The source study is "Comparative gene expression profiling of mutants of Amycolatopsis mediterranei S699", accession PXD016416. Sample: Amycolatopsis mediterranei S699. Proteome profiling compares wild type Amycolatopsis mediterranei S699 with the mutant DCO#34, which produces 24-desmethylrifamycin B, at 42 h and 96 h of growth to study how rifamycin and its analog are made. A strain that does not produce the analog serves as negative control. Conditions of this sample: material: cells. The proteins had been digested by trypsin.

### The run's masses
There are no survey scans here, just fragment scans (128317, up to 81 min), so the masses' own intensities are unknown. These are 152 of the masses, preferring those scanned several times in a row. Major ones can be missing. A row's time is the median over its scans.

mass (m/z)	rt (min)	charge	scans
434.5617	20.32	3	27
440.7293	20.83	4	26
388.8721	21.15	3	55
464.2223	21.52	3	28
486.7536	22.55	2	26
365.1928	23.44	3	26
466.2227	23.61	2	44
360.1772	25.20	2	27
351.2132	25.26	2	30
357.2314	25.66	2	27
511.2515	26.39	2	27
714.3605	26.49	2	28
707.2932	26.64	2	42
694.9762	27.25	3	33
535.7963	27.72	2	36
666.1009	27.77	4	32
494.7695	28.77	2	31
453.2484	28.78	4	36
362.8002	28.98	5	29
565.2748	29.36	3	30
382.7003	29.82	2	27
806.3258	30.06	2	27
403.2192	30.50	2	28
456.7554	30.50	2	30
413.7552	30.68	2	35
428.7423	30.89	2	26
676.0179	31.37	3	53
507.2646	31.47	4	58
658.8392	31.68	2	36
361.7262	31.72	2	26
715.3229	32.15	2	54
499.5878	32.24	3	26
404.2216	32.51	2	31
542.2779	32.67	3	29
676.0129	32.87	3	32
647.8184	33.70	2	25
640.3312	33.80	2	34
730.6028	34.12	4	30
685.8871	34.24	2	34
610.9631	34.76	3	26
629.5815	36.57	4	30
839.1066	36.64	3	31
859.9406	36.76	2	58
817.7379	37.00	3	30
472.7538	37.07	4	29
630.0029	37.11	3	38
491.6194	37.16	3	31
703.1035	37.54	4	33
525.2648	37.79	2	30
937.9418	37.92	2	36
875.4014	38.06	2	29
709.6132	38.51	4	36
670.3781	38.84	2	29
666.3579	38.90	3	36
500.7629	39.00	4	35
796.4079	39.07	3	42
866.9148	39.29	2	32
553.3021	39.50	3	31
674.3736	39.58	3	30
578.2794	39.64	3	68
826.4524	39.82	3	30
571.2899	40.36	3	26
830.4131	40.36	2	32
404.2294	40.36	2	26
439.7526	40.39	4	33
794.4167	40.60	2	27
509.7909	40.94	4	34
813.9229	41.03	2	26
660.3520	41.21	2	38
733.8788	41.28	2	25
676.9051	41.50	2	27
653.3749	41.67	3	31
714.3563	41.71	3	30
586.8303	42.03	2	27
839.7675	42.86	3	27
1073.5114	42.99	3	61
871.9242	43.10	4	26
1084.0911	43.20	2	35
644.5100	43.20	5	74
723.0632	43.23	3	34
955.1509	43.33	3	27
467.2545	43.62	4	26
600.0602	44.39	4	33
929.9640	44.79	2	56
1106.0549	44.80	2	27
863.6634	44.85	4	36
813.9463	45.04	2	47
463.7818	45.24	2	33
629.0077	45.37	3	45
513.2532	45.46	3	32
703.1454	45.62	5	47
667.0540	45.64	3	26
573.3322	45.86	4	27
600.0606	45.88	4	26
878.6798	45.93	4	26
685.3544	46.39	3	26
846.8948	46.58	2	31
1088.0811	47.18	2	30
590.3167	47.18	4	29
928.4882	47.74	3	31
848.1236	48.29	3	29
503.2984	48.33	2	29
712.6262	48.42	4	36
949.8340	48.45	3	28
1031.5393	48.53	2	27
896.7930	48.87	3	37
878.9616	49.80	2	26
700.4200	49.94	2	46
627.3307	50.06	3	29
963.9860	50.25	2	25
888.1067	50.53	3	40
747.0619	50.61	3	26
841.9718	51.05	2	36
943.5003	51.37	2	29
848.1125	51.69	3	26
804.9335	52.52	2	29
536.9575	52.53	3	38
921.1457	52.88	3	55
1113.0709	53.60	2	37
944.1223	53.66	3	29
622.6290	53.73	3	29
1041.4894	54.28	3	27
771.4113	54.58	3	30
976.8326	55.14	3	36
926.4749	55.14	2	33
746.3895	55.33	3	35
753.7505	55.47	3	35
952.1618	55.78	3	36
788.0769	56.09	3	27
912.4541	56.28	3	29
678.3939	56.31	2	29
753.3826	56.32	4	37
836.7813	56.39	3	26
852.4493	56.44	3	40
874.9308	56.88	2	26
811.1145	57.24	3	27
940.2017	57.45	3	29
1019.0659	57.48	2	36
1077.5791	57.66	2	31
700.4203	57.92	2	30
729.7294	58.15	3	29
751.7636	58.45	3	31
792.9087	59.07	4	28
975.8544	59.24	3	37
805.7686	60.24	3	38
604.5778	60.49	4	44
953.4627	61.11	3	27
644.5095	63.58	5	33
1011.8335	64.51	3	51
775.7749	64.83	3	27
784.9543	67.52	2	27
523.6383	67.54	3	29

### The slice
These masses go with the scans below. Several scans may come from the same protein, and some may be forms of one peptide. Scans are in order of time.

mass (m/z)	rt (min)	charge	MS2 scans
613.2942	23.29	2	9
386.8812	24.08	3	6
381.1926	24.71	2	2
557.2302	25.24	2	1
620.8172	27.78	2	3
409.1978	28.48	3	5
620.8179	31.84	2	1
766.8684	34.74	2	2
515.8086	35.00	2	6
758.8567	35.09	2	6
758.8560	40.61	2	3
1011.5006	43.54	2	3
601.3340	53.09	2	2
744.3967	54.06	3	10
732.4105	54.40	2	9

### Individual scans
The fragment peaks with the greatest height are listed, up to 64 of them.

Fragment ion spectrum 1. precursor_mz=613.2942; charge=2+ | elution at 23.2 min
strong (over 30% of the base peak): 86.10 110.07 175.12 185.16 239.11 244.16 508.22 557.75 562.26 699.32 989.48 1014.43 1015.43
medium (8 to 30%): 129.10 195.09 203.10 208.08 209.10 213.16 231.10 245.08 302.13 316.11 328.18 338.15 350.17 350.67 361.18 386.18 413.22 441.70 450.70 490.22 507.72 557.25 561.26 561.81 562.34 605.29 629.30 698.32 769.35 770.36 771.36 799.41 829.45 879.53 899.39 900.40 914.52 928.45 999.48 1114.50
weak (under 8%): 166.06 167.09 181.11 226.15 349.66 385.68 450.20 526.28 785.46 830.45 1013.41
Call: IVDEAHAEADR [near certain]
Source protein: Cell division initiation protein (RAM_09100, A0A9R0NTF3)
Interpreted peaks: 175.12 is y1, 361.18 is y3, 490.22 is y4, 561.26 is y5, 698.32 is y6, 349.66 is y6++, 769.35 is y7, 1013.41 is y9, 213.16 is b2, 328.18 is b3, 185.16 is a2, 316.11 is int DEA, 338.15 is int EAH, 86.10 is immonium L/I, 110.07 is immonium H

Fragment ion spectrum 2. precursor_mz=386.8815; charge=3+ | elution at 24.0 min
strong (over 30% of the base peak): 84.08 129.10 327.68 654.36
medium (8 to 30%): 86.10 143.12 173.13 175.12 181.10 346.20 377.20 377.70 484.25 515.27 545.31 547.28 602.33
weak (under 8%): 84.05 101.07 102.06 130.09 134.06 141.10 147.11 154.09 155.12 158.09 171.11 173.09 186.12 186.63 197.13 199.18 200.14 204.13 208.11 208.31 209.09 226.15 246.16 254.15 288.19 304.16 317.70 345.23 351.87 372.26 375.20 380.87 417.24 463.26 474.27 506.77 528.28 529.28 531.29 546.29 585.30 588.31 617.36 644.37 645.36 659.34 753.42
Call: no peptide assigned

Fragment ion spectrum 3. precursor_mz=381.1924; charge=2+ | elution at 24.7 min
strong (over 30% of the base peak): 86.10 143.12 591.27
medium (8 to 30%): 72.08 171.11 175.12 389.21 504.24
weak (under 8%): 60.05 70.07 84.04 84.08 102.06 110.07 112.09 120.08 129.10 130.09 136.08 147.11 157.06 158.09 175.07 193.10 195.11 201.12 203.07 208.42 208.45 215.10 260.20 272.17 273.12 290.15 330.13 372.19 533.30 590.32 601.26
Call: GLSDVDR [near certain]
Source protein: ADP-ribose pyrophosphatase (RAM_30835, A0A9R0P1N6)
Interpreted peaks: 175.12 is y1, 290.15 is y2, 389.21 is y3, 504.24 is y4, 591.27 is y5, 171.11 is b2, 158.09 is y1-NH3, 273.12 is y2-NH3, 143.12 is a2, 372.19 is p-H2O++, 175.07 is int SD-CO, 201.12 is int LS, 203.07 is int SD, 215.10 is int DV, 60.05 is immonium S, 72.08 is immonium V, 86.10 is immonium L/I, 112.09 is immonium R-NH3

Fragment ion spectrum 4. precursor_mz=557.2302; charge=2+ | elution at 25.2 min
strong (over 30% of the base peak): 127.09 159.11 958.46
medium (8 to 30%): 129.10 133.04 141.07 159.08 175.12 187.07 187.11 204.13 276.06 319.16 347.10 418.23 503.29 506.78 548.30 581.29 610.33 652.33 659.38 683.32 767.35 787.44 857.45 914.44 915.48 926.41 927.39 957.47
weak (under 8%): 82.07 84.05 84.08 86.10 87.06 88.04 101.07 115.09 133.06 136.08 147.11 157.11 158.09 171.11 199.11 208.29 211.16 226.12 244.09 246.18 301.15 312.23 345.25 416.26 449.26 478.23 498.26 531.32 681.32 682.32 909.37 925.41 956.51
Call: ADC[Carbamidomethyl]DAYVDGK [near certain]
Source protein: Cell division initiation protein (RAM_09100, A0A9R0NTF3)
Interpreted peaks: 147.11 is y1, 204.13 is y2, 319.16 is y3, 418.23 is y4, 581.29 is y5, 652.33 is y6, 767.35 is y7, 927.39 is y8, 187.07 is b2, 347.10 is b3, 129.10 is y1-H2O, 187.11 is y2-NH3, 301.15 is y3-H2O, 909.37 is y8-H2O, 159.08 is a2, 84.08 is immonium K-NH3, 88.04 is immonium D, 133.04 is immonium C(cam), 136.08 is immonium Y

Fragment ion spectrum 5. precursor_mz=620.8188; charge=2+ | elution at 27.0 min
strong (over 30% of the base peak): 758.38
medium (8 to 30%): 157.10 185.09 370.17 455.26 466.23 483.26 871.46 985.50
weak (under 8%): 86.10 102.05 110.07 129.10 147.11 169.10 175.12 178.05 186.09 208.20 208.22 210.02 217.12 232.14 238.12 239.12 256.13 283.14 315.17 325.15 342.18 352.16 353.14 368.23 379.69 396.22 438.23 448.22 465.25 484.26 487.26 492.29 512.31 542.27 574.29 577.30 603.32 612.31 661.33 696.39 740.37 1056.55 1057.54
Call: SPANLPSSGGRPT [near certain]
Source protein: Cell division initiation protein (RAM_09100, A0A9R0NTF3)
Interpreted peaks: 217.12 is y2, 487.26 is y5, 574.29 is y6, 661.33 is y7, 758.38 is y8, 379.69 is y8++, 871.46 is y9, 985.50 is y10, 1056.55 is y11, 577.30 is y12++, 185.09 is b2, 256.13 is b3, 370.17 is b4, 483.26 is b5, 102.05 is y1-H2O, 740.37 is y8-H2O, 484.26 is y10-H2O++, 238.12 is b3-H2O, 352.16 is b4-H2O, 353.14 is b4-NH3, 465.25 is b5-H2O, 466.23 is b5-NH3, 157.10 is a2, 342.18 is a4, 455.26 is a5, 612.31 is p-NH3++, 169.10 is int PA, 186.09 is int AN, 283.14 is int PAN, 396.22 is int PANL, 542.27 is int PSSGGR, 86.10 is immonium L/I

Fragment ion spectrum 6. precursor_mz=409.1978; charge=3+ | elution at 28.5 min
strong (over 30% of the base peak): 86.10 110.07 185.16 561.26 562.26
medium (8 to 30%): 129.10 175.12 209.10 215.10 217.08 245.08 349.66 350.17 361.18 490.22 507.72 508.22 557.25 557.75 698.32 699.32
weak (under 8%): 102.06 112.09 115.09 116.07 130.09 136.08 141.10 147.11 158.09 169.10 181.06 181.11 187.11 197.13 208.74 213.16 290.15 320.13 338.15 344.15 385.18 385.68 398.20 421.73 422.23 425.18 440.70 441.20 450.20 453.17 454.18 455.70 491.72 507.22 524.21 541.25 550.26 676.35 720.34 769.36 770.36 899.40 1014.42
Same neutral mass as scan 1, in a different charge state, but 5 min later. Shared peaks include that scan's b2, y1, y3, y4, y5, y6, y6++ and y7.
Call: IVDEAHAEADR [near certain]
Source protein: Cell division initiation protein (RAM_09100, A0A9R0NTF3)
Interpreted peaks: 175.12 is y1, 290.15 is y2, 361.18 is y3, 490.22 is y4, 561.26 is y5, 698.32 is y6, 349.66 is y6++, 769.36 is y7, 385.18 is y7++, 507.22 is y9++, 213.16 is b2, 158.09 is y1-NH3, 440.70 is y8-H2O++, 185.16 is a2, 181.11 is int AH-CO, 187.11 is int VD-CO, 209.10 is int AH, 215.10 is int VD, 217.08 is int DE-CO, 245.08 is int DE, 320.13 is int EAH-H2O, 338.15 is int EAH, 344.15 is int VDE, 453.17 is int DEAH, 86.10 is immonium L/I, 102.06 is immonium E, 110.07 is immonium H, 112.09 is immonium R-NH3

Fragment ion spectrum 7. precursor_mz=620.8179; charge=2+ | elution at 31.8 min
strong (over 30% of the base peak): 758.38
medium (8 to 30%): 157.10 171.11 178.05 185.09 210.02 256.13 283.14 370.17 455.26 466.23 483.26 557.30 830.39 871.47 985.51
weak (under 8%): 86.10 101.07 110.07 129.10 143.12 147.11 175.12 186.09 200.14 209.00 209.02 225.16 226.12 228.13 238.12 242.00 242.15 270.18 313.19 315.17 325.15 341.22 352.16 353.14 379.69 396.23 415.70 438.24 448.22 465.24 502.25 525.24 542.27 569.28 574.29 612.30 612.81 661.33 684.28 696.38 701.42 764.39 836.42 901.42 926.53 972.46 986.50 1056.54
The same precursor as scan 5, but 5 min later. Recurring here: that scan's b5, y6, y7, y8, y8++, y9, y10 and y11.
Call: SPANLPSSGGRPT [near certain]
Source protein: Cell division initiation protein (RAM_09100, A0A9R0NTF3)
Interpreted peaks: 574.29 is y6, 661.33 is y7, 758.38 is y8, 379.69 is y8++, 871.47 is y9, 985.51 is y10, 1056.54 is y11, 185.09 is b2, 256.13 is b3, 370.17 is b4, 483.26 is b5, 238.12 is b3-H2O, 352.16 is b4-H2O, 353.14 is b4-NH3, 465.24 is b5-H2O, 466.23 is b5-NH3, 157.10 is a2, 228.13 is a3, 455.26 is a5, 186.09 is int AN, 283.14 is int PAN, 396.23 is int PANL, 542.27 is int PSSGGR, 86.10 is immonium L/I

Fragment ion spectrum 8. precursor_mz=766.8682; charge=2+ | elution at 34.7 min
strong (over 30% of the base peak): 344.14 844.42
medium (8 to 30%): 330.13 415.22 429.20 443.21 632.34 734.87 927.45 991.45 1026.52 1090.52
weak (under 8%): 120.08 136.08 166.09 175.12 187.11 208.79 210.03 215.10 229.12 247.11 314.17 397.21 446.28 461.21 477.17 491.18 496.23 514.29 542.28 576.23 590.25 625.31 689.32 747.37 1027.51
Call: IDDVVM[Oxidation]PDGETAVR [near certain]
Source protein: ADP-ribose pyrophosphatase (RAM_30835, A0A9R0P1N6)
Interpreted peaks: 175.12 is y1, 446.28 is y4, 632.34 is y6, 747.37 is y7, 844.42 is y8, 991.45 is y9, 496.23 is y9++, 1090.52 is y10, 229.12 is b2, 344.14 is b3, 443.21 is b4, 542.28 is b5, 689.32 is b6, 927.45 is y9-CH4SO, 1026.52 is y10-CH4SO, 415.22 is a4, 514.29 is a5, 734.87 is p-CH4SO++, 187.11 is int DV-CO, 215.10 is int DV, 247.11 is int VM[Oxidation], 314.17 is int DVV, 330.13 is int DDV, 429.20 is int DDVV

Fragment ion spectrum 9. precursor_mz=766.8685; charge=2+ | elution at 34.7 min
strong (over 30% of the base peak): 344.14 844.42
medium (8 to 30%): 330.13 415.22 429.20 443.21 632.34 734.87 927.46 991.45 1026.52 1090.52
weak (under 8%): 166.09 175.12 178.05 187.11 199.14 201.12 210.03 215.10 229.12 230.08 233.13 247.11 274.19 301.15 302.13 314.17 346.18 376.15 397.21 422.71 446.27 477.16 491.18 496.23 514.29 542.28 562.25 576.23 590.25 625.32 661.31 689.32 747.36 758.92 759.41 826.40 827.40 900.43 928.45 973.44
The same precursor as scan 8 and at about the same time. The peaks in common include that scan's y1, y4, y6, y7, y8, y9, y9++ and y10.
Call: IDDVVM[Oxidation]PDGETAVR [near certain]
Source protein: ADP-ribose pyrophosphatase (RAM_30835, A0A9R0P1N6)
Interpreted peaks: 175.12 is y1, 274.19 is y2, 446.27 is y4, 632.34 is y6, 747.36 is y7, 844.42 is y8, 422.71 is y8++, 991.45 is y9, 496.23 is y9++, 1090.52 is y10, 229.12 is b2, 344.14 is b3, 443.21 is b4, 542.28 is b5, 689.32 is b6, 826.40 is y8-H2O, 827.40 is y8-NH3, 927.46 is y9-CH4SO, 973.44 is y9-H2O, 1026.52 is y10-CH4SO, 625.32 is b6-CH4SO, 201.12 is a2, 415.22 is a4, 734.87 is p-CH4SO++, 187.11 is int DV-CO, 199.14 is int VV, 215.10 is int DV, 247.11 is int VM[Oxidation], 302.13 is int ETA, 314.17 is int DVV, 330.13 is int DDV, 346.18 is int VVM[Oxidation], 429.20 is int DDVV

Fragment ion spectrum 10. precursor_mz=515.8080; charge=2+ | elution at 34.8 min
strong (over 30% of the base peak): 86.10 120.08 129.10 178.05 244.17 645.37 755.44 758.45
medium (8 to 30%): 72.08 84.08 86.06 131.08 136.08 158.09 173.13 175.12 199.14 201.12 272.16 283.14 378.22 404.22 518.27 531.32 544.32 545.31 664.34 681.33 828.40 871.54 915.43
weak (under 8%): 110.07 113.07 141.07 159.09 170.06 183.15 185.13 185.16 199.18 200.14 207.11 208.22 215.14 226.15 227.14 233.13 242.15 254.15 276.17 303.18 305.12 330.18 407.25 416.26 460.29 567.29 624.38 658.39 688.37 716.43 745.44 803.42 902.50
Call: KFPLAEAVR [near certain]
Source protein: ADP-ribose pyrophosphatase (RAM_30835, A0A9R0P1N6)
Interpreted peaks: 175.12 is y1, 545.31 is y5, 658.39 is y6, 755.44 is y7, 378.22 is y7++, 902.50 is y8, 276.17 is b2, 158.09 is y1-NH3, 72.08 is immonium V, 84.08 is immonium K-NH3, 86.10 is immonium L/I, 120.08 is immonium F
Further peaks fit a co-eluting peptide: LSFYNTGAR (2+, m/z 514.76): 201.12 is b2, 303.18 is y3, 404.22 is y4, 518.27 is y5, 681.33 is y6, 828.40 is y7, 915.43 is y8

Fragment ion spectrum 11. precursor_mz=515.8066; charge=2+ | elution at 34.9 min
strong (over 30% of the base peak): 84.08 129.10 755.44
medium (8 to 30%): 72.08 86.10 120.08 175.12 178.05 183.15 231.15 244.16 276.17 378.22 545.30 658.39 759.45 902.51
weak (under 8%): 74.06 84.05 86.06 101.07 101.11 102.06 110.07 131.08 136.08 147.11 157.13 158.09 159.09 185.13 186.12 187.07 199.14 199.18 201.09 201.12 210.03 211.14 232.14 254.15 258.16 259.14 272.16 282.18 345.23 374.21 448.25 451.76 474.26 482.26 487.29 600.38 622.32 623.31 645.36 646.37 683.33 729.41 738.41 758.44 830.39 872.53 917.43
Same precursor as scan 10 and at about the same time. Recurring here: that scan's b2, y1, y5, y6, y7, y7++ and y8.
Call: KFPLAEAVR [near certain]
Source protein: ADP-ribose pyrophosphatase (RAM_30835, A0A9R0P1N6)
Interpreted peaks: 175.12 is y1, 345.23 is y3, 474.26 is y4, 545.30 is y5, 658.39 is y6, 755.44 is y7, 378.22 is y7++, 902.51 is y8, 451.76 is y8++, 276.17 is b2, 158.09 is y1-NH3, 738.41 is y7-NH3, 258.16 is b2-H2O, 259.14 is b2-NH3, 101.11 is a1, 157.13 is int LA-CO, 183.15 is int PL-CO, 185.13 is int LA, 201.09 is int AE, 211.14 is int PL, 282.18 is int PLA, 482.26 is int PLAEA, 72.08 is immonium V, 84.05 is immonium E-H2O, 84.08 is immonium K-NH3, 86.10 is immonium L/I, 102.06 is immonium E, 120.08 is immonium F

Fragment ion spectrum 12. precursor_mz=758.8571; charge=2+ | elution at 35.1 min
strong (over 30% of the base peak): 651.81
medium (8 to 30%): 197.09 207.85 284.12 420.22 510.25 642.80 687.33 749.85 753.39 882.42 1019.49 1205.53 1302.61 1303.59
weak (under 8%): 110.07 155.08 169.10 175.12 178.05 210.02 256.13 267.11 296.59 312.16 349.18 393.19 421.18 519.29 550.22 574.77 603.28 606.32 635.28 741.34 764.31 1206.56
Call: [Acetyl]-TAPGEHEFSVASSR [near certain]
Source protein: ADP-ribose pyrophosphatase (RAM_30835, A0A9R0P1N6)
Interpreted peaks: 175.12 is y1, 349.18 is y3, 420.22 is y4, 519.29 is y5, 606.32 is y6, 753.39 is y7, 882.42 is y8, 1019.49 is y9, 510.25 is y9++, 574.77 is y10++, 1205.53 is y11, 603.28 is y11++, 1302.61 is y12, 651.81 is y12++, 687.33 is y13++, 312.16 is b3, 635.28 is b6, 764.31 is b7, 642.80 is y12-H2O++, 197.09 is b2-H2O, 749.85 is p-H2O++, 155.08 is int PG, 169.10 is int AP, 267.11 is int EH, 284.12 is int PGE, 421.18 is int PGEH, 110.07 is immonium H

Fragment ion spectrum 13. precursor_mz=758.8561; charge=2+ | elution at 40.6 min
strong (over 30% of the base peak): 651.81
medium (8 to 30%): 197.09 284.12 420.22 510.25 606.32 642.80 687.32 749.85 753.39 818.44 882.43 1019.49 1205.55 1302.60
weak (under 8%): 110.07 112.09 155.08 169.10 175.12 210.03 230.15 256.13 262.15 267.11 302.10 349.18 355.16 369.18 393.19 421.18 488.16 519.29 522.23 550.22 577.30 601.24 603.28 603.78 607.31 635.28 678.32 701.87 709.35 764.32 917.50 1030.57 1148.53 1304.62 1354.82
The same precursor as scan 12, but 6 min later. The peaks in common include that scan's y8, y9, y9++, y11, y11++, y12, y12++ and y13++.
Call: [Acetyl]-TAPGEHEFSVASSR [near certain]
Source protein: ADP-ribose pyrophosphatase (RAM_30835, A0A9R0P1N6)
Interpreted peaks: 175.12 is y1, 262.15 is y2, 349.18 is y3, 420.22 is y4, 519.29 is y5, 606.32 is y6, 753.39 is y7, 882.43 is y8, 1019.49 is y9, 510.25 is y9++, 1148.53 is y10, 1205.55 is y11, 603.28 is y11++, 1302.60 is y12, 651.81 is y12++, 687.32 is y13++, 369.18 is b4, 635.28 is b6, 764.32 is b7, 642.80 is y12-H2O++, 678.32 is y13-H2O++, 197.09 is b2-H2O, 749.85 is p-H2O++, 155.08 is int PG, 169.10 is int AP, 267.11 is int EH, 284.12 is int PGE, 421.18 is int PGEH, 550.22 is int PGEHE, 110.07 is immonium H, 112.09 is immonium R-NH3, 603.78 is y11++ M+1

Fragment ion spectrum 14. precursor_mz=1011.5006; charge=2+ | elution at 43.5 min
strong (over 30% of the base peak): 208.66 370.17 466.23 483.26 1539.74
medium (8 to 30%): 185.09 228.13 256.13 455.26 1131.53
Relative to scan 5, the neutral mass is about 781.36 Da heavier. Shared peaks include that scan's b2, b3, b4 and b5. Shifted by that mass: scan 5's y8 to 1539.74 (y14 here).
Call: SPANLPSSGGRPTLYDYQV [toss-up]
Source protein: Cell division initiation protein (RAM_09100, A0A9R0NTF3), if the peptide is right
Interpreted peaks: 1539.74 is y14, 185.09 is b2, 256.13 is b3, 370.17 is b4, 483.26 is b5, 466.23 is b5-NH3, 228.13 is a3, 455.26 is a5

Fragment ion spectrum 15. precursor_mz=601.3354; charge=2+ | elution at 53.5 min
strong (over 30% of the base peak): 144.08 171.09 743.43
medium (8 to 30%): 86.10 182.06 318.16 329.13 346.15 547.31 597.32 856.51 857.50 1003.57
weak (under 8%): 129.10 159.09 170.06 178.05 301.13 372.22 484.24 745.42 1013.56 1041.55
Call: no confident match

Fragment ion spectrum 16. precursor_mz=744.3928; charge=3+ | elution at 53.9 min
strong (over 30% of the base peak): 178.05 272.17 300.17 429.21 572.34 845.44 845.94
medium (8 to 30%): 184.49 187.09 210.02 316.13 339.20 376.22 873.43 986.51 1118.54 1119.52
Call: LWELPAGLIDHLGEDPVGTAK [very likely]
Source protein: ADP-ribose pyrophosphatase (RAM_30835, A0A9R0P1N6)
Interpreted peaks: 376.22 is y4, 572.34 is y6, 873.43 is y9, 986.51 is y10, 845.44 is y17++, 300.17 is b2, 429.21 is b3, 272.17 is a2, 316.13 is int WE, 339.20 is int LPAG, 845.94 is y17++ M+1

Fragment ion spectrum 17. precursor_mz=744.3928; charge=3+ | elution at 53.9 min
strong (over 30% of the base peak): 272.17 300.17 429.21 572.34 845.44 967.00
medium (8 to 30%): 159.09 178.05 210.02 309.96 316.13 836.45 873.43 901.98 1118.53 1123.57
Same precursor as scan 16 and at about the same time. The peaks in common include scan 16's b2, b3, y6, y9 and y17++.
Call: LWELPAGLIDHLGEDPVGTAK [very likely]
Source protein: ADP-ribose pyrophosphatase (RAM_30835, A0A9R0P1N6)
Interpreted peaks: 572.34 is y6, 873.43 is y9, 1123.57 is y11, 845.44 is y17++, 901.98 is y18++, 300.17 is b2, 429.21 is b3, 272.17 is a2, 316.13 is int WE, 159.09 is immonium W

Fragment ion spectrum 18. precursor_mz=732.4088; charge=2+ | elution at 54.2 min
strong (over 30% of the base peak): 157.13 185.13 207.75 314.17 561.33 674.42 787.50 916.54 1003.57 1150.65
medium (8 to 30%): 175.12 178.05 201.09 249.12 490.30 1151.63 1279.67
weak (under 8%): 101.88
Call: LAEFSELLATTLR [near certain]
Source protein: Cell division initiation protein (RAM_09100, A0A9R0NTF3)
Interpreted peaks: 175.12 is y1, 490.30 is y4, 561.33 is y5, 674.42 is y6, 787.50 is y7, 916.54 is y8, 1003.57 is y9, 1150.65 is y10, 1279.67 is y11, 185.13 is b2, 314.17 is b3, 157.13 is a2, 201.09 is int AE

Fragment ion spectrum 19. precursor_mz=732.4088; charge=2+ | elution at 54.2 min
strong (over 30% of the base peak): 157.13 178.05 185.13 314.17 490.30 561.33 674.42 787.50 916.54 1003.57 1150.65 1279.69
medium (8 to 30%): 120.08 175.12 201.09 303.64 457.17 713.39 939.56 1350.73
Same precursor as scan 18 and at about the same time. Shared peaks include scan 18's y4, y5, y6, y7, y8, y9, y10 and y11.
Call: LAEFSELLATTLR [near certain]
Source protein: Cell division initiation protein (RAM_09100, A0A9R0NTF3)
Interpreted peaks: 175.12 is y1, 490.30 is y4, 561.33 is y5, 674.42 is y6, 787.50 is y7, 916.54 is y8, 1003.57 is y9, 1150.65 is y10, 1279.69 is y11, 1350.73 is y12, 185.13 is b2, 314.17 is b3, 157.13 is a2, 201.09 is int AE, 120.08 is immonium F

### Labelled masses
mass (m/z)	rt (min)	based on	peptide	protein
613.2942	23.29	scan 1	IVDEAHAEADR	Cell division initiation protein (A0A9R0NTF3)
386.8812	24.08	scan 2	no label	-
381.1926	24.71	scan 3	GLSDVDR	ADP-ribose pyrophosphatase (A0A9R0P1N6)
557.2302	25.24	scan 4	ADC[Carbamidomethyl]DAYVDGK	Cell division initiation protein (A0A9R0NTF3)
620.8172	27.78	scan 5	SPANLPSSGGRPT	Cell division initiation protein (A0A9R0NTF3)
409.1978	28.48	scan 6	IVDEAHAEADR	Cell division initiation protein (A0A9R0NTF3)
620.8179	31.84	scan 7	SPANLPSSGGRPT	Cell division initiation protein (A0A9R0NTF3)
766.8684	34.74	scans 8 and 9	IDDVVM[Oxidation]PDGETAVR	ADP-ribose pyrophosphatase (A0A9R0P1N6)
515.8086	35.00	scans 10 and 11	KFPLAEAVR	ADP-ribose pyrophosphatase (A0A9R0P1N6)
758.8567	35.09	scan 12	[Acetyl]-TAPGEHEFSVASSR	ADP-ribose pyrophosphatase (A0A9R0P1N6)
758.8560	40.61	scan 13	[Acetyl]-TAPGEHEFSVASSR	ADP-ribose pyrophosphatase (A0A9R0P1N6)
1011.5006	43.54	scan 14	SPANLPSSGGRPTLYDYQV (uncertain)	Cell division initiation protein (A0A9R0NTF3), if the peptide is right
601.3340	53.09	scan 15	no label	-
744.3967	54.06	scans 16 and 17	LWELPAGLIDHLGEDPVGTAK	ADP-ribose pyrophosphatase (A0A9R0P1N6)
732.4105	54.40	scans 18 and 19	LAEFSELLATTLR	Cell division initiation protein (A0A9R0NTF3)

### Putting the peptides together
- Scans 1, 4, 5, 6, 7, 18 and 19: 4 peptides of Cell division initiation protein (RAM_09100, A0A9R0NTF3). These scans cover residues 178-188, 191-213 and 224-236 of its 242 residues. Scan 14 may belong here too.
- Scans 3, 8, 9, 10, 11, 12, 13, 16 and 17: 5 peptides of ADP-ribose pyrophosphatase (RAM_30835, A0A9R0P1N6). These scans cover residues 2-15, 27-40, 74-94, 132-138 and 152-160 of its 209 residues.